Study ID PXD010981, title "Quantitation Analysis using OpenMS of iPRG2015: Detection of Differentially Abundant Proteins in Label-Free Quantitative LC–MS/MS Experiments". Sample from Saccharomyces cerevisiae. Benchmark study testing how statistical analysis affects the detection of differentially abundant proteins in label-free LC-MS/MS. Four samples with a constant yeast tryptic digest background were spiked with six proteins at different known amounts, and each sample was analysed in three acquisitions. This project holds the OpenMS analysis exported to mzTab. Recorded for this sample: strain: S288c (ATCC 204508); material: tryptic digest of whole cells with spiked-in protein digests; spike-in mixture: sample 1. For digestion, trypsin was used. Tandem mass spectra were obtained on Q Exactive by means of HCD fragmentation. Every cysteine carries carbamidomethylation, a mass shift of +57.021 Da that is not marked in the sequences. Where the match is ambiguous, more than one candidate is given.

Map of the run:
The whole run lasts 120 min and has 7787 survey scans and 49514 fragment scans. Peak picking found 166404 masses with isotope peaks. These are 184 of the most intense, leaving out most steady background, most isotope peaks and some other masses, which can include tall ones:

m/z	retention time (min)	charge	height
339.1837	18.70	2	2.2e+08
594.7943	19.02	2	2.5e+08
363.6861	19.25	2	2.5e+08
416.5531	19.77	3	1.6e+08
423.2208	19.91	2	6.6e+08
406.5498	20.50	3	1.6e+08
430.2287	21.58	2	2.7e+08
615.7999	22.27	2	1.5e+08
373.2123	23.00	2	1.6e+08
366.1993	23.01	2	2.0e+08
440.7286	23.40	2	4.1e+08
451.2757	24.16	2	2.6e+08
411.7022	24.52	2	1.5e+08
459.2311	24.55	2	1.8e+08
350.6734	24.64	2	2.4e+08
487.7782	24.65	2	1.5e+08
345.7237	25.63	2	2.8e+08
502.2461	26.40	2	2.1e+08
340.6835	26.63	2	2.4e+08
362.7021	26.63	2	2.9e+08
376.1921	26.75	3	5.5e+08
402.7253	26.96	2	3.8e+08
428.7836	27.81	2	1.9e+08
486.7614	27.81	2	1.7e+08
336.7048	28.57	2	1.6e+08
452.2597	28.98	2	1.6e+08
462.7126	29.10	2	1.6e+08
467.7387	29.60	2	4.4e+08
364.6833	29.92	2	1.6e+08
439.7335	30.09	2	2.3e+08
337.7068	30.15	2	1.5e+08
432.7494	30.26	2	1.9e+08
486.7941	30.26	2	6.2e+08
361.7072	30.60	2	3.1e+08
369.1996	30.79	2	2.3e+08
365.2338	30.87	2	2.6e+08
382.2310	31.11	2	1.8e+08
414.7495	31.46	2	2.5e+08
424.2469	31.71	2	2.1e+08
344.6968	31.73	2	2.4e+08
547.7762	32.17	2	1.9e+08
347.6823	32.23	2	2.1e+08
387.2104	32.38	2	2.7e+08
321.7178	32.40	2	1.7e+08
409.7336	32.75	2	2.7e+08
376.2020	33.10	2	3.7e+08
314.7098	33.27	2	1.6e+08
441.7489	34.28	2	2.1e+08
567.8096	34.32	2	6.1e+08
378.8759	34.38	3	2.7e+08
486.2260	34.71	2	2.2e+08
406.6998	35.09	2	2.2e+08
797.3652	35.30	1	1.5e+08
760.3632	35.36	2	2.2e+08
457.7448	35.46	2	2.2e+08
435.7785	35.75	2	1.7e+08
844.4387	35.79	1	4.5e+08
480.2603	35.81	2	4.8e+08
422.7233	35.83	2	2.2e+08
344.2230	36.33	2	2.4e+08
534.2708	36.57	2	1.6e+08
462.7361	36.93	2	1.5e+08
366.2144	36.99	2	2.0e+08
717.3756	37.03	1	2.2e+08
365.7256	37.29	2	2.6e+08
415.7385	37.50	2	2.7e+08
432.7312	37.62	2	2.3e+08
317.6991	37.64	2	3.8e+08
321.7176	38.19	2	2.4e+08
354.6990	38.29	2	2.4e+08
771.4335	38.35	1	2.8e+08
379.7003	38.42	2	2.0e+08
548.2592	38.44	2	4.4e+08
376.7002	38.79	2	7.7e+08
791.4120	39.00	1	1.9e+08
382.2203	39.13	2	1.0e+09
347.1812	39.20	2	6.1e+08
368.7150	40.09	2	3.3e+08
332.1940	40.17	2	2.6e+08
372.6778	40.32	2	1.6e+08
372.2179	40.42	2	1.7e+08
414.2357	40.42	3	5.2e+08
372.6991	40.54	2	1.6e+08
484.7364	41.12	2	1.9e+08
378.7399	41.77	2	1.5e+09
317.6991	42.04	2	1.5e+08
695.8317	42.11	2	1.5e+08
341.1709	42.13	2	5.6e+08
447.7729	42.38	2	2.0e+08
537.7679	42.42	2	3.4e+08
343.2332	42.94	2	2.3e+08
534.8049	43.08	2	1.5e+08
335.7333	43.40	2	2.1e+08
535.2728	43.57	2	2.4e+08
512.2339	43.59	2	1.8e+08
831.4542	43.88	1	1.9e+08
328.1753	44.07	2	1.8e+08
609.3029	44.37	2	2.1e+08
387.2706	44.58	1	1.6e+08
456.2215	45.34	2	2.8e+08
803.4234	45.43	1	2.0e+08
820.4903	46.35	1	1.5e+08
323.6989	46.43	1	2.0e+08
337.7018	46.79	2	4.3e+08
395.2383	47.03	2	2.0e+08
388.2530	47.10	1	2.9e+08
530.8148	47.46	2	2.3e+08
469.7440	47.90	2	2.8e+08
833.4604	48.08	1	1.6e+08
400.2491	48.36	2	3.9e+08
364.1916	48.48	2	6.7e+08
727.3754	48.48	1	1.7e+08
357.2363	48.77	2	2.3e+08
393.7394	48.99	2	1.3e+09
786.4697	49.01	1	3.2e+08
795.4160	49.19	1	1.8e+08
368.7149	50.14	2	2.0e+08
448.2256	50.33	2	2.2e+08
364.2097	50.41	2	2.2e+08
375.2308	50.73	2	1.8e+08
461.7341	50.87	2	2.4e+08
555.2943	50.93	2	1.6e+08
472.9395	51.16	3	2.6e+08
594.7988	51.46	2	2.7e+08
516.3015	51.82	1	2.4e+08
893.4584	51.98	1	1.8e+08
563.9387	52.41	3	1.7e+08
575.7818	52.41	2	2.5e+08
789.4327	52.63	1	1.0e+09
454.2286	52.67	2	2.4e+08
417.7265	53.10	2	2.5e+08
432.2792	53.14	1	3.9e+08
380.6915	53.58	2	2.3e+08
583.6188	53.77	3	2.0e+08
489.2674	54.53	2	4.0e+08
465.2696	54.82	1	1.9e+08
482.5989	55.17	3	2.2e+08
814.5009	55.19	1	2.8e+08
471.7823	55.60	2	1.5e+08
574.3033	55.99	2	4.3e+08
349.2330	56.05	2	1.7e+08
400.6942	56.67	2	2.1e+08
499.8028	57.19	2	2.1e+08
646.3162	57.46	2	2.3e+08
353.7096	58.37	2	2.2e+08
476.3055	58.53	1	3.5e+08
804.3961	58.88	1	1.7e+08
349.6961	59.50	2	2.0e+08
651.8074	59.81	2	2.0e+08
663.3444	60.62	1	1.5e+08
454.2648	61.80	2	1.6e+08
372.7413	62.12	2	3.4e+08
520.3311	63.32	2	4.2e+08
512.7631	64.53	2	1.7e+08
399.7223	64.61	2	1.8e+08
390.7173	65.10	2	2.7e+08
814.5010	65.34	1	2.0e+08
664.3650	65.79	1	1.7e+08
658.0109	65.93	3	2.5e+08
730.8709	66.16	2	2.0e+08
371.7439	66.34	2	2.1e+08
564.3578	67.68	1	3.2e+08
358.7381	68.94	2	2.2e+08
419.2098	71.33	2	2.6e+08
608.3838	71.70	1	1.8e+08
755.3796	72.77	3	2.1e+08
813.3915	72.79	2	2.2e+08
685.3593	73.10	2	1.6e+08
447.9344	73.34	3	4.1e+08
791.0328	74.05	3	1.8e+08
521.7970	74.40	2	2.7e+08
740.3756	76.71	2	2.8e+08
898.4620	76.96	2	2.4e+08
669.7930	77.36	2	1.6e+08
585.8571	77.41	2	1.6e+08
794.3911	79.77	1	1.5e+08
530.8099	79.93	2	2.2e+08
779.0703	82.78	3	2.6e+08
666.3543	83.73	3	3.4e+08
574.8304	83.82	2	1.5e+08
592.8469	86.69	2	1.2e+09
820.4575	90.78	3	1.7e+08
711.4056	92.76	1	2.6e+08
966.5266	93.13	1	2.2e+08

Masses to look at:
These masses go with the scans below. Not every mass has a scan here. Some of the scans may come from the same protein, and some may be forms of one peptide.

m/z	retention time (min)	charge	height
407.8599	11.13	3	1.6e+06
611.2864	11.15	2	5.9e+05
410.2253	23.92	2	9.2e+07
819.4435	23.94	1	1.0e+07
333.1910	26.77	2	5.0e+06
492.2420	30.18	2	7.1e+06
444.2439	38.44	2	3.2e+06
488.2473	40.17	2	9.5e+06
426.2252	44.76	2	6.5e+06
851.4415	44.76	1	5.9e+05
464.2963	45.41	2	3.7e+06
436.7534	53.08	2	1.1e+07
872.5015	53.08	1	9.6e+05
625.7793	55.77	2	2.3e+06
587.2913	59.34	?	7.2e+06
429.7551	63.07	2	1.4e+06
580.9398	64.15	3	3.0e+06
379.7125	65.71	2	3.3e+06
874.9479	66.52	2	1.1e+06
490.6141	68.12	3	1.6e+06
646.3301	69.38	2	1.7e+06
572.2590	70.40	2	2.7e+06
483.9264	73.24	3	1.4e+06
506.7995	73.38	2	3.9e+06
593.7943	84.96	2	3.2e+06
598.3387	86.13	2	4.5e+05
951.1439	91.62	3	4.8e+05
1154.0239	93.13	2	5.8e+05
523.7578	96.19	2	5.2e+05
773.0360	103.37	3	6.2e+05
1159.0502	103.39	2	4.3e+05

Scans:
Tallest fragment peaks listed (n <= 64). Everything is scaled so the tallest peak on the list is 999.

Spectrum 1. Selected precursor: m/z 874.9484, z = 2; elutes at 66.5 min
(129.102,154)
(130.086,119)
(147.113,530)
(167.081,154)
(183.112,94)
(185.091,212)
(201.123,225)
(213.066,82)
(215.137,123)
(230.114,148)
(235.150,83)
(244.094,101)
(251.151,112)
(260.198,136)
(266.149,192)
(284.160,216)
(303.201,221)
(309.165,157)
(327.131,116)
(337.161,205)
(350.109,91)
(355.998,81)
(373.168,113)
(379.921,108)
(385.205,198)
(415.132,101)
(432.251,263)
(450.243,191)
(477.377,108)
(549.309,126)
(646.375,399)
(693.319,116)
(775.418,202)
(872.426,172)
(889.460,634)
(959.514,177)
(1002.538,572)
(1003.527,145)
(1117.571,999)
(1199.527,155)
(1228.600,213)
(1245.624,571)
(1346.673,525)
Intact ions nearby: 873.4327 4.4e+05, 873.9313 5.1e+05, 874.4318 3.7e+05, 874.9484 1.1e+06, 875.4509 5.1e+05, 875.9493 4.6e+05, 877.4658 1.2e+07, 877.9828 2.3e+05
Peak identities: 147.11 y1 +K | 303.20 y3 +GV | 646.38 y6 +TIE | 775.42 y7 +E | 889.46 y8 +N | 1002.54 y9 +I | 1117.57 y10 +D | 1245.62 y11 +Q | 1346.67 y12 +T | 201.12 b2 +LS | 129.10 y1-H2O | 130.09 y1-NH3 | 872.43 y8-NH3 | 1228.60 y11-NH3 | 183.11 b2-H2O | 284.16 b3-H2O | 385.21 b4-H2O | 215.14 internal TI | 230.11 internal TQ | 244.09 internal QD
Match: LSTTTQDINETIEGVK
Reliability: very high
Runners-up: none in contention

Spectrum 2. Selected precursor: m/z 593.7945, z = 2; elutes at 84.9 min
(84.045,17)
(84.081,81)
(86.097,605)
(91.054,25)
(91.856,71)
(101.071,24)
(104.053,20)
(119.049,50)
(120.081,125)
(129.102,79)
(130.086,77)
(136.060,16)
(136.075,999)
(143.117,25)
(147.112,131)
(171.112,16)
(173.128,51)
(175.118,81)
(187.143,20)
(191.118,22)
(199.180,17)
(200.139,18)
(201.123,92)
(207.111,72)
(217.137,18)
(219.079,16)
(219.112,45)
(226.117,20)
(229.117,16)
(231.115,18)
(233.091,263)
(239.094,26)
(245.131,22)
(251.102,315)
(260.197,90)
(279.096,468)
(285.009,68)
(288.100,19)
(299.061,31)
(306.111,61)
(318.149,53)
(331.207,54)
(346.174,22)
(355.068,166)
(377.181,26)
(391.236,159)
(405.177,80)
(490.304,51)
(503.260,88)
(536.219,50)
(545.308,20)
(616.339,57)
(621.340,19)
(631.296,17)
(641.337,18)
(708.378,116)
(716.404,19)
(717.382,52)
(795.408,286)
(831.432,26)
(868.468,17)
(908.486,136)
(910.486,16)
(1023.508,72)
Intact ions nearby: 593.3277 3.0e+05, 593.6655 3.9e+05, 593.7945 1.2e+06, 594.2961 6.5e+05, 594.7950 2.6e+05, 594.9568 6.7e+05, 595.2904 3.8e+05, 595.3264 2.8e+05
Peak identities: 147.11 y1 +K | 260.20 y2 +L | 391.24 y3 +M | 490.30 y4 +V | 621.34 y5 +M | 708.38 y6 +S | 795.41 y7 +S | 908.49 y8 +L | 1023.51 y9 +D | 279.10 b2 +YD | 129.10 y1-H2O | 130.09 y1-NH3 | 346.17 y6-NH3^2 | 503.26 y9-H2O^2 | 251.10 a2 | 173.13 internal LS-CO | 201.12 internal LS | 217.14 internal ML-CO | 219.08 internal SM | 229.12 internal DL | 231.12 internal MV | 245.13 internal ML | 288.10 internal SSM-H2O | 306.11 internal SSM | 318.15 internal SMV | 405.18 internal SSMV | 84.08 imm K-NH3 | 86.10 imm L/I | 104.05 imm M | 136.08 imm Y
Match: YDLSSMVMLK
Reliability: very high
Runners-up: none in contention

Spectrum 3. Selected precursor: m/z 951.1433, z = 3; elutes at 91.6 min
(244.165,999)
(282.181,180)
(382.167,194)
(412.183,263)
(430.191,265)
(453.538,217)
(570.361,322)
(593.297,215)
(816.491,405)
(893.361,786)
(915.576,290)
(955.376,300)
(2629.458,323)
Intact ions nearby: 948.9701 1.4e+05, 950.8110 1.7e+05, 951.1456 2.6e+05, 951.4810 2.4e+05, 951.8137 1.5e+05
Peak identities: 244.17 y2 +PK | 570.36 y6 | 816.49 y8 +FV | 915.58 y9 +V | 430.19 internal NDSL
Match: VNDSLPSNTYNTDPTNTTVFVGGLVPK selected as M+1
Reliability: low
Runners-up: none in contention

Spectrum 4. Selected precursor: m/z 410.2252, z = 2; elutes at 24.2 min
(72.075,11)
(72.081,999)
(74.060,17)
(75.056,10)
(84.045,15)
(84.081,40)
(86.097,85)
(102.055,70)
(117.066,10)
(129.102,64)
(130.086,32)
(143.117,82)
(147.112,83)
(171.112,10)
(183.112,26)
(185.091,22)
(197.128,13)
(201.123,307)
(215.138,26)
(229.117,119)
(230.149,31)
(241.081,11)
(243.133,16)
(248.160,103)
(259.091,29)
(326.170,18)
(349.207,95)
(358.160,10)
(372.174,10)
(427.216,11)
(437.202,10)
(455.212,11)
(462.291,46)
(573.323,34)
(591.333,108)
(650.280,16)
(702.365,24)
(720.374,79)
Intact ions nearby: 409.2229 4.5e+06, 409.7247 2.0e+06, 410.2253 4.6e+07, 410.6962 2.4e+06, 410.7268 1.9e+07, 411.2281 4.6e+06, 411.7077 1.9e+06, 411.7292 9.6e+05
Peak identities: 147.11 y1 +K | 248.16 y2 +T | 349.21 y3 +T | 462.29 y4 +L | 591.33 y5 +E | 720.37 y6 +E | 229.12 b2 +VE | 358.16 b3 +E | 129.10 y1-H2O | 130.09 y1-NH3 | 230.15 y2-H2O | 573.32 y5-H2O | 702.37 y6-H2O | 201.12 a2 | 197.13 internal LT-H2O | 215.14 internal LT | 241.08 internal EE-H2O | 243.13 internal EL | 259.09 internal EE | 372.17 internal EEL | 72.08 imm V | 74.06 imm T | 84.05 imm E-H2O | 84.08 imm K-NH3 | 86.10 imm L/I | 102.06 imm E
Match: VEELTTK
Reliability: very high
Runners-up: none in contention

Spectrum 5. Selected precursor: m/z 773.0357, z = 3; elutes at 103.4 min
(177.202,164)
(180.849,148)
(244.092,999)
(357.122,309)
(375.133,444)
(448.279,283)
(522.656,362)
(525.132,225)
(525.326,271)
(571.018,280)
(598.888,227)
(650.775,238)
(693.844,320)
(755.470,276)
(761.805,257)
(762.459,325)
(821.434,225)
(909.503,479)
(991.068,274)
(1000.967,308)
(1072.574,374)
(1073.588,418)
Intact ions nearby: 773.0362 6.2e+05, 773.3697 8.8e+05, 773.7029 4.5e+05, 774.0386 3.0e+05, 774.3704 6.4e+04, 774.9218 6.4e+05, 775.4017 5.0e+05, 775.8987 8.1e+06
Peak identities: 762.46 y6 | 909.50 y7 +F | 1072.57 y8 +Y | 693.84 y11^2 +PGC | 244.09 b2 +EN | 375.13 b3 +M | 357.12 b3-H2O
Match: ENMVITNEPGCYFNQFLIK
Reliability: high
Runners-up: none in contention

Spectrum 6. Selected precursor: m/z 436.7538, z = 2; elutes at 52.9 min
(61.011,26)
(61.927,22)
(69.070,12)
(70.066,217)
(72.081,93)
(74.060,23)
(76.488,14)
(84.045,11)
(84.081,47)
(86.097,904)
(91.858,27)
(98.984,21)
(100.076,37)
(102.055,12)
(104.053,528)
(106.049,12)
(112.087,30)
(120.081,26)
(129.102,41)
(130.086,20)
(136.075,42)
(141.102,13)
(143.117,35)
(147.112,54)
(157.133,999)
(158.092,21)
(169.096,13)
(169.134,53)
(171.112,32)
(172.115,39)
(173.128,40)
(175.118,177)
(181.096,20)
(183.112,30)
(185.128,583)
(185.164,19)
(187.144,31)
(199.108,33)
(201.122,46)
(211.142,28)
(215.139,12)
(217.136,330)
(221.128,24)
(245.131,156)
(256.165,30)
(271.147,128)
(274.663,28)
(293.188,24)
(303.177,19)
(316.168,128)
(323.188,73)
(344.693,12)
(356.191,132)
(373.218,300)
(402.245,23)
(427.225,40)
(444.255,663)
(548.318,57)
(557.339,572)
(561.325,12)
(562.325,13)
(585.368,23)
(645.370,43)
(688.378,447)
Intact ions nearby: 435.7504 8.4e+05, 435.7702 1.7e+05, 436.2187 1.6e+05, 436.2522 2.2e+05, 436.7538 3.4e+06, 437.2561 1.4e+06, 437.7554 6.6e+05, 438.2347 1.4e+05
Peak identities: 175.12 y1 +R | 373.22 y3 +PT | 444.26 y4 +A | 557.34 y5 +L | 688.38 y6 +M | 344.69 y6^2 | 185.13 b2 +AL | 316.17 b3 +M | 158.09 y1-NH3 | 356.19 y3-NH3 | 427.23 y4-NH3 | 157.13 a2 | 141.10 internal AP-CO | 169.10 internal AP | 171.11 internal PT-CO | 181.10 internal PT-H2O | 199.11 internal PT | 217.14 internal LM-CO | 245.13 internal LM | 70.07 imm P | 74.06 imm T | 86.10 imm L/I | 104.05 imm M | 112.09 imm R-NH3
Match: ALMLAPTR
Reliability: very high
Runners-up: none in contention

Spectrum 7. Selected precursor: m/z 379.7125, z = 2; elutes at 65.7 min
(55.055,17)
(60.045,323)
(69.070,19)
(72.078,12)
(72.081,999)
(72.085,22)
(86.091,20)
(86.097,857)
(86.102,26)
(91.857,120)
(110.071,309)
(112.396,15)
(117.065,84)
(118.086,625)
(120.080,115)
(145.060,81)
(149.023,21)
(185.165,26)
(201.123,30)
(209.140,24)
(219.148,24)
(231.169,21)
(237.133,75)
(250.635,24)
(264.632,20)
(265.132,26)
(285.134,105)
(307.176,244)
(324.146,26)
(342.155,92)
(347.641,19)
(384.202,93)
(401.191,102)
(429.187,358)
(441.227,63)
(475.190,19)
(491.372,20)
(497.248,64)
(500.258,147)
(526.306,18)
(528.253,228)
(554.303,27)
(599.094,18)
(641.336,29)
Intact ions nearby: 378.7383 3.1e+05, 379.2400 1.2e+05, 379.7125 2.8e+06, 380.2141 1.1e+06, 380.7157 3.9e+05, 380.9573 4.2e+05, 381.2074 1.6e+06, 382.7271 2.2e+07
Peak identities: 118.09 y1 +V | 231.17 y2 +I | 145.06 b2 +SG | 429.19 b4 +FH | 528.25 b5 +V | 264.63 b5^2 | 641.34 b6 +I | 60.05 a1 | 117.07 a2 | 401.19 a4 | 500.26 a5 | 209.14 internal HV-CO | 237.13 internal HV | 285.13 internal FH | 342.16 internal GFH | 384.20 internal FHV | 72.08 imm V | 86.10 imm L/I | 110.07 imm H | 120.08 imm F
Match: SGFHVIV
Reliability: high
Runners-up: none in contention

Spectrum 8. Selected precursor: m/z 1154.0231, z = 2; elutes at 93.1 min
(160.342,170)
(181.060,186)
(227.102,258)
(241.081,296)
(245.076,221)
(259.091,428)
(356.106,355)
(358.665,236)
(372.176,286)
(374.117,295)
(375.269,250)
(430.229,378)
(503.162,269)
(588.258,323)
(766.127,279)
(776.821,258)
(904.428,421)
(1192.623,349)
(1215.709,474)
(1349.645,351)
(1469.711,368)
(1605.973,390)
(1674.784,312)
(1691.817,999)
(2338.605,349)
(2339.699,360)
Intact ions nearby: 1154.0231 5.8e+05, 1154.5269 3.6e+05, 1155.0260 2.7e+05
Peak identities: 904.43 y8 | 1691.82 y15 | 245.08 b2 +ED | 374.12 b3 +E | 503.16 b4 +E | 1349.65 y12-NH3 | 1674.78 y15-NH3 | 356.11 b3-H2O | 372.18 internal EEI
Match: EDEEIPEVFDSLAEDNTVQK
Reliability: high
Runners-up: none in contention

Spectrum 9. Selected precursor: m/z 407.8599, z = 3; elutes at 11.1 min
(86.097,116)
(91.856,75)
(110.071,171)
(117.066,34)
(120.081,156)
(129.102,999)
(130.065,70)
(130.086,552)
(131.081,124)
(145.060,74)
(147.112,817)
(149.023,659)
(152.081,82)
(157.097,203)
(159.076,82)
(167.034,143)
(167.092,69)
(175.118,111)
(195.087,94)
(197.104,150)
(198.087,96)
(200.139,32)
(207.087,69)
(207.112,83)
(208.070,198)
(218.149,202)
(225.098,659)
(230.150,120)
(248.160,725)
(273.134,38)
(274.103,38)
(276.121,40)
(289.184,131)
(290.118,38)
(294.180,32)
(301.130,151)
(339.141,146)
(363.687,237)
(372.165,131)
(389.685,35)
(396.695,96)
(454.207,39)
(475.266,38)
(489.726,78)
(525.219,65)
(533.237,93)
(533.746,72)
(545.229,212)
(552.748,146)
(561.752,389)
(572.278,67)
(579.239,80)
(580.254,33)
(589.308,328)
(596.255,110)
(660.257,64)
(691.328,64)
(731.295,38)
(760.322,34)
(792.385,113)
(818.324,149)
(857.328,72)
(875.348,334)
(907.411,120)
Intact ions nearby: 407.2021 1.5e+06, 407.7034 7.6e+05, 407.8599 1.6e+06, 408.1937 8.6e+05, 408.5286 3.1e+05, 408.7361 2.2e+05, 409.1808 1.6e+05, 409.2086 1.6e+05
Peak identities: 147.11 y1 +K | 248.16 y2 +T | 691.33 y6 | 792.39 y7 +T | 396.70 y7^2 | 907.41 y8 +D | 454.21 y8^2 | 489.73 y9^2 +A | 533.24 y10^2 +S | 561.75 y11^2 +G | 157.10 b2 +VG | 130.09 y1-NH3 | 230.15 y2-H2O | 552.75 y11-H2O^2 | 129.10 a2 | 117.07 internal GS-CO | 131.08 internal SA-CO | 145.06 internal GS | 159.08 internal SA | 274.10 internal SAD
Match: VGSADTGRDDTK
Reliability: very high
Runners-up: none in contention

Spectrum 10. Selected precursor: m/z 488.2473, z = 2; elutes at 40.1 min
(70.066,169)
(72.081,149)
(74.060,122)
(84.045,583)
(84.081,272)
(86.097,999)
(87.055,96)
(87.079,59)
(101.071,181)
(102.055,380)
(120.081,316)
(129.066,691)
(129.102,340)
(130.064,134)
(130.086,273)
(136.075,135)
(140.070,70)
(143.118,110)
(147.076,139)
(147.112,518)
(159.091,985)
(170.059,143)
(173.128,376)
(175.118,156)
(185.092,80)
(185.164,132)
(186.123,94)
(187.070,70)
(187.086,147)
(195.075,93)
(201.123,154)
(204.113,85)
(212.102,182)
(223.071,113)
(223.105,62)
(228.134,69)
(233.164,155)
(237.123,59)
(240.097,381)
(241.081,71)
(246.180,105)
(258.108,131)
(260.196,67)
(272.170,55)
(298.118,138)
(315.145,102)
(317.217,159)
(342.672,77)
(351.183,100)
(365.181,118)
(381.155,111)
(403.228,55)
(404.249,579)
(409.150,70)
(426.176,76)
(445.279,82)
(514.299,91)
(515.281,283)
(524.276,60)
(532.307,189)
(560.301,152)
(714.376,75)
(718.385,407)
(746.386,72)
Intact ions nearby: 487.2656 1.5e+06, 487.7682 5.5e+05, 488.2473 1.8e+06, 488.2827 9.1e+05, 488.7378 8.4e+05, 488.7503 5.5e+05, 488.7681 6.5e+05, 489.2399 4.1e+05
Peak identities: 147.11 y1 +K | 260.20 y2 +L | 317.22 y3 +G | 404.25 y4 +S | 532.31 y5 +Q | 718.39 y6 +W | 258.11 b2 +EQ | 129.10 y1-H2O | 130.09 y1-NH3 | 514.30 y5-H2O | 515.28 y5-NH3 | 351.18 y6-NH3^2 | 240.10 b2-H2O | 241.08 b2-NH3 | 426.18 b3-H2O | 102.06 a1 | 315.15 internal QW | 84.05 imm E-H2O | 84.08 imm K-NH3 | 86.10 imm L/I | 101.07 imm Q | 159.09 imm W
Match: EQWQSGLK
Reliability: very high
Runners-up: none in contention

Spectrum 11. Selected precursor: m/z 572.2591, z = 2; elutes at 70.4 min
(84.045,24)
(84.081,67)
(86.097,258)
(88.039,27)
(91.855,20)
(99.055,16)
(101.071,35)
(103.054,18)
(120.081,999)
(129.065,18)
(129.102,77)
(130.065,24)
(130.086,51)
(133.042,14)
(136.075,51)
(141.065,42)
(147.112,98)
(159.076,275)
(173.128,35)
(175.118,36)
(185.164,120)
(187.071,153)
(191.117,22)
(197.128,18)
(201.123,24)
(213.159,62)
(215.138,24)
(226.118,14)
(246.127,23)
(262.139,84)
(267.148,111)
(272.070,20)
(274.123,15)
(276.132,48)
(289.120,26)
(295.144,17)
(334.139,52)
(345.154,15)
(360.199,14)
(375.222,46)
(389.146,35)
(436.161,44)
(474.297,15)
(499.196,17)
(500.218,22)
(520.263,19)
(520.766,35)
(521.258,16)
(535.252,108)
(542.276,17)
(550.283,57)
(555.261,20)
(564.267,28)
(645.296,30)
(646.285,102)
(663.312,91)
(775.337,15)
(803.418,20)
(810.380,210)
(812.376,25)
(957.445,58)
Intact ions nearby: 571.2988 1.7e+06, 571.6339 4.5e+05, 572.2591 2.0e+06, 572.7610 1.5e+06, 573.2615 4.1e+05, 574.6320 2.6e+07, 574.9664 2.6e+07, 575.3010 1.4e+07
Peak identities: 147.11 y1 +K | 262.14 y2 +D | 375.22 y3 +L | 535.25 y4 +C | 663.31 y5 +Q | 810.38 y6 +F | 957.45 y7 +F | 187.07 b2 +DA | 334.14 b3 +F | 129.10 y1-H2O | 130.09 y1-NH3 | 645.30 y5-H2O | 646.29 y5-NH3 | 88.04 a1 | 159.08 a2 | 246.13 internal CL-CO | 267.15 internal FF-CO | 274.12 internal CL | 276.13 internal FQ | 295.14 internal FF | 389.15 internal CLD | 436.16 internal FQC | 84.05 imm Q-NH3 | 84.08 imm K-NH3 | 86.10 imm L/I | 101.07 imm Q | 120.08 imm F | 133.04 imm C(cam)
Match: DAFFQCLDK
Reliability: very high
Runners-up: none in contention

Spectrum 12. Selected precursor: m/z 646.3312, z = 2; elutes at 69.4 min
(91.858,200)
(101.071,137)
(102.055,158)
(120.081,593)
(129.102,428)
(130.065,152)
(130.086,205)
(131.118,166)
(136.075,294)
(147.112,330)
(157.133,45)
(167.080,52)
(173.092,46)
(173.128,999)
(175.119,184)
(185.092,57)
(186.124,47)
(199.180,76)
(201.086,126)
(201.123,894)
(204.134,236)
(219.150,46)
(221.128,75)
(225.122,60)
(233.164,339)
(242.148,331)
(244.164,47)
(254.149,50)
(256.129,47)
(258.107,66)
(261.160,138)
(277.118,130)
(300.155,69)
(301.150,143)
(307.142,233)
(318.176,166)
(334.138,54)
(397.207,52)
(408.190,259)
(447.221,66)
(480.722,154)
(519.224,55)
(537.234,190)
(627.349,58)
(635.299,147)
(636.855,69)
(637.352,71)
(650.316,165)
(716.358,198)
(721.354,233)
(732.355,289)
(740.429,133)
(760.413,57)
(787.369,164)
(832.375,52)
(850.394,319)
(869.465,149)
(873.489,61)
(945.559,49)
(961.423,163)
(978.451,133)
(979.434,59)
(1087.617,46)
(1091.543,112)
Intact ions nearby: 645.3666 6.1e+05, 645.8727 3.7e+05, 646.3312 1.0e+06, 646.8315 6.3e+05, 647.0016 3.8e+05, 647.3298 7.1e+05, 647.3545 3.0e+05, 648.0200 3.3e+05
Peak identities: 147.11 y1 +K | 307.14 y2 +C | 408.19 y3 +T | 537.23 y4 +E | 650.32 y5 +I | 721.35 y6 +A | 850.39 y7 +E | 978.45 y8 +Q | 1091.54 y9 +L | 201.12 b2 +SL | 129.10 y1-H2O | 130.09 y1-NH3 | 519.22 y4-H2O | 961.42 y8-NH3 | 480.72 y8-H2O^2 | 173.13 a2 | 173.09 internal EA-CO | 201.09 internal EA | 242.15 internal LQ | 258.11 internal QE | 101.07 imm Q | 102.06 imm E
Match: SLLQEAIETCK
Reliability: very high
Runners-up: none in contention

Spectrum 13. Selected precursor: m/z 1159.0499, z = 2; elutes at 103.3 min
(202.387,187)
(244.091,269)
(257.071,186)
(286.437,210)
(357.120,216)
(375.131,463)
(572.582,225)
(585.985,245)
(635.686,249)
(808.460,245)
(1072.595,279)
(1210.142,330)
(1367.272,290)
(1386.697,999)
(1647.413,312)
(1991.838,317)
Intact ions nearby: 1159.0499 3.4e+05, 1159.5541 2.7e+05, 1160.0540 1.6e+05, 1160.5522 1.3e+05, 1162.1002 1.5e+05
Same neutral mass as scan 5, at another charge and at about the same time. The peaks in common include that scan's b2, b3 and y8.
Peak identities: 1072.60 y8 | 1386.70 y11 +PGC | 244.09 b2 +EN | 375.13 b3 +M | 357.12 b3-H2O
Match: ENMVITNEPGCYFNQFLIK
Reliability: low
Runners-up: none in contention

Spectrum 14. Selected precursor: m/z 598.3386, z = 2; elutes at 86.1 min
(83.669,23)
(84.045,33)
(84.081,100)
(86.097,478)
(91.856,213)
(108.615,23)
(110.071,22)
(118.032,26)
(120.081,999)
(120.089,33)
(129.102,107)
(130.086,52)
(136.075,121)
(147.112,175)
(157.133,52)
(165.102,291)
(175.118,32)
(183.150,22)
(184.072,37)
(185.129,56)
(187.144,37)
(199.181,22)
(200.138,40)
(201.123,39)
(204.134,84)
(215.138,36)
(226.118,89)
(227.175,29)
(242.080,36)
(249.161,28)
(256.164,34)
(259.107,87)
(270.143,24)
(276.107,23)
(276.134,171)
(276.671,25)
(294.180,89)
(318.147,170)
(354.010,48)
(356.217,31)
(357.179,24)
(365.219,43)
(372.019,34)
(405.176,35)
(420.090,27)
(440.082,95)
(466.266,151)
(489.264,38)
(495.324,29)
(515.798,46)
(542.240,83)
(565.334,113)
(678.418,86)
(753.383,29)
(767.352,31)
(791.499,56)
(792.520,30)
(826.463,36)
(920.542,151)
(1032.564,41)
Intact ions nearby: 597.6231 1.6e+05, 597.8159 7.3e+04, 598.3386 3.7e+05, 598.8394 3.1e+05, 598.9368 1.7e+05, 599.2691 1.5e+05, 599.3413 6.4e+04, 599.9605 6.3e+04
Peak identities: 147.11 y1 +K | 294.18 y2 +F | 365.22 y3 +A | 466.27 y4 +T | 565.33 y5 +V | 678.42 y6 +L | 791.50 y7 +L | 920.54 y8 +E | 276.13 b2 +FQ | 405.18 b3 +E | 129.10 y1-H2O | 130.09 y1-NH3 | 515.80 y9-H2O^2 | 259.11 b2-NH3 | 199.18 internal LL-CO | 201.12 internal VT | 227.18 internal LL | 356.22 internal ELL | 84.05 imm E-H2O | 84.08 imm K-NH3 | 86.10 imm L/I | 120.08 imm F
Match: FQELLVTAFK
Reliability: very high
Runners-up: none in contention

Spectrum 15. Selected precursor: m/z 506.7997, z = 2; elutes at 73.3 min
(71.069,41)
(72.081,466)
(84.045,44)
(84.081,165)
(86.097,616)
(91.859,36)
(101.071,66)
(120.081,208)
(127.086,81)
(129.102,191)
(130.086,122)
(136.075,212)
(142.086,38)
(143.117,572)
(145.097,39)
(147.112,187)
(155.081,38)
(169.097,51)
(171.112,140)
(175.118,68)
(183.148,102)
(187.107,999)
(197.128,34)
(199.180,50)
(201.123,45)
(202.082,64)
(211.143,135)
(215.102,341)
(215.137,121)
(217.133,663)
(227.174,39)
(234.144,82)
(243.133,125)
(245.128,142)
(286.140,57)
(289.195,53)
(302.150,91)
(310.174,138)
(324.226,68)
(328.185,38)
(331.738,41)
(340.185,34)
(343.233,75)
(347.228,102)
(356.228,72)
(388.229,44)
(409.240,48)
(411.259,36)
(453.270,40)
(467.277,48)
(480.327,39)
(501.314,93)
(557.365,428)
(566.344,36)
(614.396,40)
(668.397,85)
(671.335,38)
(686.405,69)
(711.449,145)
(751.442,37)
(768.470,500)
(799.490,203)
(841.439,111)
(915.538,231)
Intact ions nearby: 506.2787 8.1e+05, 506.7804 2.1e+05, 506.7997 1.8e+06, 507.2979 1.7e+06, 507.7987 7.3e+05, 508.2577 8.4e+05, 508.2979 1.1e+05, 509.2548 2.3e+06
Peak identities: 175.12 y1 +R | 388.23 y3 +NV | 501.31 y4 +L | 614.40 y5 +I | 711.45 y6 +P | 356.23 y6^2 | 768.47 y7 +G | 915.54 y8 +F | 245.13 b2 +PF | 302.15 b3 +G | 751.44 y7-NH3 | 217.13 a2 | 324.23 internal PIL | 72.08 imm V | 86.10 imm L/I | 120.08 imm F
Match: PFGPILNVR
Reliability: very high
Runners-up: none in contention

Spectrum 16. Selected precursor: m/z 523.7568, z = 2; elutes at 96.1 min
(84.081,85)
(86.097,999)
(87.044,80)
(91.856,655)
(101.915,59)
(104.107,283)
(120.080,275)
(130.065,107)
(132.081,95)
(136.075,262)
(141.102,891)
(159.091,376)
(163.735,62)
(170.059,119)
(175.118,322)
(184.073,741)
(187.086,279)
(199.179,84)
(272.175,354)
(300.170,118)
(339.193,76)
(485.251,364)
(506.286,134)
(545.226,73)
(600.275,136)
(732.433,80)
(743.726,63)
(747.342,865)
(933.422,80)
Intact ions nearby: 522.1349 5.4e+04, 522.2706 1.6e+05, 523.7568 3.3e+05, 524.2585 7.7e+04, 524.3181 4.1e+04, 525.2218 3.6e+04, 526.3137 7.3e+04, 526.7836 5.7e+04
Peak identities: 175.12 y1 +R | 485.25 y3 +YF | 600.28 y4 +D | 747.34 y5 +F | 933.42 y6 +W | 300.17 b2 +LW | 272.18 a2 | 86.10 imm L/I | 120.08 imm F | 136.08 imm Y | 159.09 imm W
Match: LWFDYFR
Reliability: very high
Runners-up: none in contention

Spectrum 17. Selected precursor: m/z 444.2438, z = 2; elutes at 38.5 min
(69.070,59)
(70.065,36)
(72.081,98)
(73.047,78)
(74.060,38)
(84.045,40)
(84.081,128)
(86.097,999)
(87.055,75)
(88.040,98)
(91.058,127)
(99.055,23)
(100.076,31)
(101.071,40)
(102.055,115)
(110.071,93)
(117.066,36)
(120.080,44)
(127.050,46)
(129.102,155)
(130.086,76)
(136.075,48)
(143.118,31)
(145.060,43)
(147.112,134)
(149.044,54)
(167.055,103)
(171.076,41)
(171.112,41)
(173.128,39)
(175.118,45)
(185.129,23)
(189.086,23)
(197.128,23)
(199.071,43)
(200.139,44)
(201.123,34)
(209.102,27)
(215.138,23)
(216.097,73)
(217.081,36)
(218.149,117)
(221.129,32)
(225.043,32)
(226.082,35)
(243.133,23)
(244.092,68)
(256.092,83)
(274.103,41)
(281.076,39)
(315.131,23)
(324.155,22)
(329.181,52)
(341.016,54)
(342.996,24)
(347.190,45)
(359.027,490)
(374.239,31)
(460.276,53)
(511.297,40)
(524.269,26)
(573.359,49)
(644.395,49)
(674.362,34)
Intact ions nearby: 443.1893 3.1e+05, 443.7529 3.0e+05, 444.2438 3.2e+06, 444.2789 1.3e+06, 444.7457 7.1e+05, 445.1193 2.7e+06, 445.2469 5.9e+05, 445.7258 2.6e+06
Peak identities: 147.11 y1 +K | 218.15 y2 +A | 347.19 y3 +E | 460.28 y4 +L | 573.36 y5 +L | 644.40 y6 +A | 244.09 b2 +NE | 315.13 b3 +A | 129.10 y1-H2O | 130.09 y1-NH3 | 200.14 y2-H2O | 201.12 y2-NH3 | 329.18 y3-H2O | 226.08 b2-H2O | 524.27 b5-NH3 | 87.06 a1 | 216.10 a2 | 84.05 imm E-H2O | 84.08 imm K-NH3 | 86.10 imm L/I | 102.06 imm E
Match: NEALLEAK
Reliability: very high
Runners-up: none in contention

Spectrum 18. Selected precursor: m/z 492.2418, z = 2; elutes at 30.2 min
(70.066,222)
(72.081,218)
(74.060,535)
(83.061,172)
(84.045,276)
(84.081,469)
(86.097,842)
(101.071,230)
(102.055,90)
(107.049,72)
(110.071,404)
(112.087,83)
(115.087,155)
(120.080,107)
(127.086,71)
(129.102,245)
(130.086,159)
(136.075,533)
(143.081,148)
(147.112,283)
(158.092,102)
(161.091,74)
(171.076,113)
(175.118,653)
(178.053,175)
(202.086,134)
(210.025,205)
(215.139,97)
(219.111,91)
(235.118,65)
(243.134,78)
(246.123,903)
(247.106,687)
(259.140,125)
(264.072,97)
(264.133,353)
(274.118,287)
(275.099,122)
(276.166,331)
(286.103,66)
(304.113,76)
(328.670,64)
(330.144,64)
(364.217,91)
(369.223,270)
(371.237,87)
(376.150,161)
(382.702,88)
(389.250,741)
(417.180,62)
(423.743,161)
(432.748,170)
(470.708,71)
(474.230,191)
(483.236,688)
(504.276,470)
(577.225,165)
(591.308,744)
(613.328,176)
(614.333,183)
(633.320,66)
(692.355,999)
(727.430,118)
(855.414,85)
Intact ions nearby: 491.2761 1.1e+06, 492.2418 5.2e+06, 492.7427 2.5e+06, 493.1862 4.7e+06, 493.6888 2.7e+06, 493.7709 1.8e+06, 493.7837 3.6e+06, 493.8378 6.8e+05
Peak identities: 175.12 y1 +R | 276.17 y2 +T | 389.25 y3 +I | 504.28 y4 +D | 591.31 y5 +S | 692.36 y6 +T | 855.41 y7 +Y | 158.09 y1-NH3 | 259.14 y2-NH3 | 371.24 y3-H2O | 274.12 b2-H2O | 275.10 b2-NH3 | 376.15 b3-NH3 | 577.23 b5-H2O | 101.07 a1 | 264.13 a2 | 483.24 precursor-H2O^2 | 215.14 internal IT | 286.10 internal TSD-H2O | 304.11 internal TSD | 74.06 imm T | 84.05 imm Q-NH3 | 86.10 imm L/I | 112.09 imm R-NH3 | 136.08 imm Y
Match: QYTSDITR
Reliability: very high
Runners-up: none in contention

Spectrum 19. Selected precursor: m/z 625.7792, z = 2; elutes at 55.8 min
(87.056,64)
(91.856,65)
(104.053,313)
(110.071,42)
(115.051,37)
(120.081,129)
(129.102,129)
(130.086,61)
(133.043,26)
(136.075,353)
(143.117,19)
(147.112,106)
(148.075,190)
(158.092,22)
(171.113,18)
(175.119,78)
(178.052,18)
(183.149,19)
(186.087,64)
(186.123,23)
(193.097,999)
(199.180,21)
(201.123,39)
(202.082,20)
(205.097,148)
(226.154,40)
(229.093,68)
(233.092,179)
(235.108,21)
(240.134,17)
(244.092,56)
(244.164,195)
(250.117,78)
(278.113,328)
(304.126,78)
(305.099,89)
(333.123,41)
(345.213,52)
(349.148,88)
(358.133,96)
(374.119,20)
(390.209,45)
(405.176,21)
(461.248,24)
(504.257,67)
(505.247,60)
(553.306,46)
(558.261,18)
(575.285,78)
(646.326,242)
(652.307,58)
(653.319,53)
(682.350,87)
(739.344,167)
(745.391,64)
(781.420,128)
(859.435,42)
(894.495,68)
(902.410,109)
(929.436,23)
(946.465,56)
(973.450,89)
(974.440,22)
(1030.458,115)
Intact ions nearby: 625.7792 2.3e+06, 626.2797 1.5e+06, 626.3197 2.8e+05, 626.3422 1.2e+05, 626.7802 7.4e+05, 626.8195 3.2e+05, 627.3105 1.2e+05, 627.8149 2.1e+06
Peak identities: 175.12 y1 +R | 390.21 y3 +SQ | 461.25 y4 +A | 575.29 y5 +N | 646.33 y6 +A | 745.39 y7 +V | 859.44 y8 +N | 946.47 y9 +S | 305.10 b2 +[Acetyl]-MM | 158.09 y1-NH3 | 558.26 y5-NH3 | 929.44 y9-NH3 | 374.12 b3-H2O | 87.06 imm N | 104.05 imm M
Match: [Acetyl]-MMSNVANASQR
Reliability: high
Runners-up: none in contention

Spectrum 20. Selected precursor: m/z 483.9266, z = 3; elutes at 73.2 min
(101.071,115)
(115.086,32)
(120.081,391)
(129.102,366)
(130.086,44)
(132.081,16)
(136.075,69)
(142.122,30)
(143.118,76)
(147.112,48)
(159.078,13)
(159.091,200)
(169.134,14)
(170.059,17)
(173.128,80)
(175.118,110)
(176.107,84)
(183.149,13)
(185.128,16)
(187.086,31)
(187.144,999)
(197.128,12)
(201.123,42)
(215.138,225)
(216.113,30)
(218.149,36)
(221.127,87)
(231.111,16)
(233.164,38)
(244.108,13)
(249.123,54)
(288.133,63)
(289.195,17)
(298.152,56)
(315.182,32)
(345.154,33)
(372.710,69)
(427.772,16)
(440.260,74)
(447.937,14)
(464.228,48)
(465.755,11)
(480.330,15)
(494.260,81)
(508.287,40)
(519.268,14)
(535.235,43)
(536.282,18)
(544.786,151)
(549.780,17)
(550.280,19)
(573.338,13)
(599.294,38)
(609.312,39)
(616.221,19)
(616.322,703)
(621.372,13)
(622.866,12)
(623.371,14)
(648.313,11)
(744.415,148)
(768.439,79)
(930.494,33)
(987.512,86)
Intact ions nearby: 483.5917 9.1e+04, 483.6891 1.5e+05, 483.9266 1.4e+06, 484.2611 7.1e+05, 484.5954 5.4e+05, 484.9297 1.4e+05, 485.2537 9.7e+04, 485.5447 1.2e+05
Peak identities: 175.12 y1 +R | 519.27 y4 +NMV | 616.32 y5 +P | 744.42 y6 +K | 372.71 y6^2 | 930.49 y7 +W | 465.76 y7^2 | 987.51 y8 +G | 494.26 y8^2 | 544.79 y9^2 +T | 215.14 b2 +TL | 599.29 y5-NH3 | 609.31 y10-H2O^2 | 197.13 b2-H2O | 187.14 a2 | 159.08 internal TG | 216.11 internal GW-CO | 221.13 internal FT-CO | 231.11 internal FT-H2O | 244.11 internal GW | 249.12 internal FT | 315.18 internal WK | 345.15 internal TGW | 120.08 imm F | 159.09 imm W
Match: TLFTGWKPNMVR
Reliability: very high
Runners-up: none in contention

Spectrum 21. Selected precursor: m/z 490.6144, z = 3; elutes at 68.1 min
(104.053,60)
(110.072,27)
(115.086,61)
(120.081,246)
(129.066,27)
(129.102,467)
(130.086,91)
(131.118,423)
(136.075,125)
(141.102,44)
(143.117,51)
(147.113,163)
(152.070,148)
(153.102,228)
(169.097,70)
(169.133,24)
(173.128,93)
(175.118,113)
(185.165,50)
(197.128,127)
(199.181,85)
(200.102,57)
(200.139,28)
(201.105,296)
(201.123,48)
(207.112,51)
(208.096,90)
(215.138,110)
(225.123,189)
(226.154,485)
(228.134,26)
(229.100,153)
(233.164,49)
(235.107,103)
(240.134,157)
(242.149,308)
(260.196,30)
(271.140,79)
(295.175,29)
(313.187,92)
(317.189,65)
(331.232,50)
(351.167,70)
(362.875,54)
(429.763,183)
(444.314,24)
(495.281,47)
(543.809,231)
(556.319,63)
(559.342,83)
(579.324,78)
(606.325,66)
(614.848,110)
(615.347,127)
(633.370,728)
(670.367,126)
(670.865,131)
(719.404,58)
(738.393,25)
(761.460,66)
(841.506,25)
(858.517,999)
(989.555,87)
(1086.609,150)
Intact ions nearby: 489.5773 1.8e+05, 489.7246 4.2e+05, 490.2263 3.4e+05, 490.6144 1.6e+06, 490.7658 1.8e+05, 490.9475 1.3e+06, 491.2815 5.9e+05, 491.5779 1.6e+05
Peak identities: 175.12 y1 +R | 633.37 y5 | 317.19 y5^2 | 761.46 y6 +K | 858.52 y7 +P | 429.76 y7^2 | 989.56 y8 +M | 495.28 y8^2 | 1086.61 y9 +P | 543.81 y9^2 | 579.32 y10^2 +A | 614.85 y11^2 +A | 242.15 b2 +LQ | 313.19 b3 +A | 606.33 y11-NH3^2 | 670.37 y12-NH3^2 | 225.12 b2-NH3 | 295.18 b3-H2O | 141.10 internal AP-CO | 169.10 internal AP | 197.13 internal TL-H2O | 200.10 internal QA | 201.11 internal PM-CO | 215.14 internal TL | 226.15 internal PK | 229.10 internal PM | 240.13 internal AAP | 271.14 internal QAA | 104.05 imm M | 120.08 imm F | 615.35 y11^2 iso1 | 670.87 y12-NH3^2 iso1
Match: LQAAPMPKPTLFR
Reliability: very high
Runners-up: none in contention

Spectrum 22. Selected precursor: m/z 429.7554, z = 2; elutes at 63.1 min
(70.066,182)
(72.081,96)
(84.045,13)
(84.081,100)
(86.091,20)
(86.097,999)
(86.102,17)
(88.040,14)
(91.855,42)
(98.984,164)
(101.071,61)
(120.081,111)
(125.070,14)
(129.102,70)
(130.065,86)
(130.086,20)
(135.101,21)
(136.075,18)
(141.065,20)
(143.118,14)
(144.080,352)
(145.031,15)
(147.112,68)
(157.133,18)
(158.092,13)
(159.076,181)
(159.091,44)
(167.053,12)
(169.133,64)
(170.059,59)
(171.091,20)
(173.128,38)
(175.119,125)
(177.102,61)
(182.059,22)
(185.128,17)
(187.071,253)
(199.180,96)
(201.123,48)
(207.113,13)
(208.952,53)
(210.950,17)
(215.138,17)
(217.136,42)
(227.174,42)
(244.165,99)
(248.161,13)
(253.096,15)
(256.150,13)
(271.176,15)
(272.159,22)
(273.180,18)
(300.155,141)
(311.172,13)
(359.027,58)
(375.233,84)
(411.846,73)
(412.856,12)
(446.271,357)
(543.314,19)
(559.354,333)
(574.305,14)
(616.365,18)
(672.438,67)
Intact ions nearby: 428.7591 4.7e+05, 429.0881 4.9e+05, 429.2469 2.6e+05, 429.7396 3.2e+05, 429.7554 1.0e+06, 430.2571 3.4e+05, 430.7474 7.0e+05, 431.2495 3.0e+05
Peak identities: 175.12 y1 +R | 375.23 y3 +SI | 446.27 y4 +A | 559.35 y5 +L | 672.44 y6 +L | 187.07 b2 +DA | 300.16 b3 +L | 158.09 y1-NH3 | 271.18 y2-NH3 | 88.04 a1 | 159.08 a2 | 272.16 a3 | 157.13 internal AL-CO | 173.13 internal SI-CO | 185.13 internal AL | 199.18 internal LL-CO | 201.12 internal SI | 227.17 internal LL | 86.10 imm L/I
Match: DALLASIR
Reliability: very high
Runners-up: none in contention

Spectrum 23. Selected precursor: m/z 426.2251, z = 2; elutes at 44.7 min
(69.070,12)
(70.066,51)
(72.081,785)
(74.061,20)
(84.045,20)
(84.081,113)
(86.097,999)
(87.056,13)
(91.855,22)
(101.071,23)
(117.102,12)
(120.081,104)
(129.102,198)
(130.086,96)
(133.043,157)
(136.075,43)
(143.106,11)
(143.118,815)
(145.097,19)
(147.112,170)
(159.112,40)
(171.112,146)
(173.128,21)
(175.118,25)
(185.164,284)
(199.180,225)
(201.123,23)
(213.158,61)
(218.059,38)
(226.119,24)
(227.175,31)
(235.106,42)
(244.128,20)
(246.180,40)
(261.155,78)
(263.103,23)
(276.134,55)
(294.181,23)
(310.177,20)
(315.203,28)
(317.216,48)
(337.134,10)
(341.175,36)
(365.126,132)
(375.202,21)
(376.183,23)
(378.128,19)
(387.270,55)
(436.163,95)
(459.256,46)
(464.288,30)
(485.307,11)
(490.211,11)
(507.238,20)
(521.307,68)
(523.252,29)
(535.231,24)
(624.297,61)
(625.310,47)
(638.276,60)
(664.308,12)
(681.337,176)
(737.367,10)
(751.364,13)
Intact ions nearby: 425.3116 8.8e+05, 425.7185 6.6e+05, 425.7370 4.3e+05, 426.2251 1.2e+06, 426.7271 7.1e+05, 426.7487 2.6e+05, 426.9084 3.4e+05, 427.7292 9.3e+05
Peak identities: 147.11 y1 +K | 246.18 y2 +V | 317.22 y3 +A | 464.29 y4 +F | 521.31 y5 +G | 261.16 y5^2 | 681.34 y6 +C | 341.18 y6^2 | 171.11 b2 +AV | 535.23 b5 +CGF | 129.10 y1-H2O | 130.09 y1-NH3 | 664.31 y6-NH3 | 143.12 a2 | 507.24 a5 | 218.06 internal CG | 276.13 internal GFA | 365.13 internal CGF | 375.20 internal GFAV | 436.16 internal CGFA | 72.08 imm V | 84.08 imm K-NH3 | 120.08 imm F | 133.04 imm C(cam)
Match: AVCGFAVK
Reliability: very high
Runners-up: none in contention

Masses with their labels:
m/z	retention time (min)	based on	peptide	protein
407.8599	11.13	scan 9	VGSADTGRDDTK	RPN11
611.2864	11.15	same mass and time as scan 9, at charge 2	VGSADTGRDDTK	RPN11
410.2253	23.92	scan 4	VEELTTK	TIF1
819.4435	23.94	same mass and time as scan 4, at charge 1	VEELTTK	TIF1
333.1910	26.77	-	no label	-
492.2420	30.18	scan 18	QYTSDITR	YFR006W
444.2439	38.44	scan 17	NEALLEAK	ECM1
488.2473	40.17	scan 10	EQWQSGLK	RPN11
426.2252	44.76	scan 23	AVCGFAVK	BNA6
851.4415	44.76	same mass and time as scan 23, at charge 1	AVCGFAVK	BNA6
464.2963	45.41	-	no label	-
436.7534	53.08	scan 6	ALMLAPTR	TIF1
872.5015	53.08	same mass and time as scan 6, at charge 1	ALMLAPTR	TIF1
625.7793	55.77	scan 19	[Acetyl]-MMSNVANASQR	NGR1
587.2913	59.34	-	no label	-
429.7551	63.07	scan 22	DALLASIR	LAS17
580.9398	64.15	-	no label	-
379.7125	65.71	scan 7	SGFHVIV	YFR006W
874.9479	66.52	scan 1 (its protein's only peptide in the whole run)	LSTTTQDINETIEGVK	TFB3 (rests on one peptide)
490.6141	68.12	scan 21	LQAAPMPKPTLFR	DIC1
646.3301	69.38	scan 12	SLLQEAIETCK	GAL11
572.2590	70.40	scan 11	DAFFQCLDK	COA6
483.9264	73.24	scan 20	TLFTGWKPNMVR	DIC1
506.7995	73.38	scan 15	PFGPILNVR	NGR1
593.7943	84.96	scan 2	YDLSSMVMLK	BNA6
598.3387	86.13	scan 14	FQELLVTAFK	MDR1
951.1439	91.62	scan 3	VNDSLPSNTYNTDPTNTTVFVGGLVPK selected as M+1 (uncertain)	NGR1, if the peptide is right
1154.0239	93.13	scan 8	EDEEIPEVFDSLAEDNTVQK	ECM1
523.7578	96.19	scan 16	LWFDYFR	MDR1
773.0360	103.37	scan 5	ENMVITNEPGCYFNQFLIK	YFR006W
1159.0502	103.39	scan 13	ENMVITNEPGCYFNQFLIK (uncertain)	YFR006W, if the peptide is right

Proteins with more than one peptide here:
- Scans 2 and 23: 2 peptides of Nicotinate-nucleotide pyrophosphorylase [carboxylating] (BNA6, P43619). These scans cover residues 167-176 and 195-202 of its 295 residues.
- Scans 4 and 6: 2 peptides of ATP-dependent RNA helicase eIF4A (TIF1, P10081). These scans cover residues 93-100 and 273-279 of its 395 residues.
- Scans 5, 7 and 18: 3 peptides of Uncharacterized peptidase YFR006W (YFR006W, P43590). These scans cover residues 323-330, 445-463 and 529-535 of its 535 residues. Scan 13 may belong here too.
- Scans 8 and 17: 2 peptides of Shuttling pre-60S factor ECM1 (ECM1, P39715). These scans cover residues 71-78 and 178-197 of its 212 residues.
- Scans 9 and 10: 2 peptides of Ubiquitin carboxyl-terminal hydrolase RPN11 (RPN11, P43588). These scans cover residues 13-24 and 219-226 of its 306 residues.
- Scans 14 and 16: 2 peptides of GTPase-activating protein GYP2 (MDR1, P53258). These scans cover residues 217-223 and 490-499 of its 950 residues.
- Scans 15 and 19: 2 peptides of Negative growth regulatory protein NGR1 (NGR1, P32831). These scans cover residues 1-11 and 382-390 of its 672 residues. Scan 3 may belong here too.
- Scans 20 and 21: 2 peptides of Mitochondrial dicarboxylate transporter (DIC1, Q06143). These scans cover residues 41-53 and 166-177 of its 298 residues.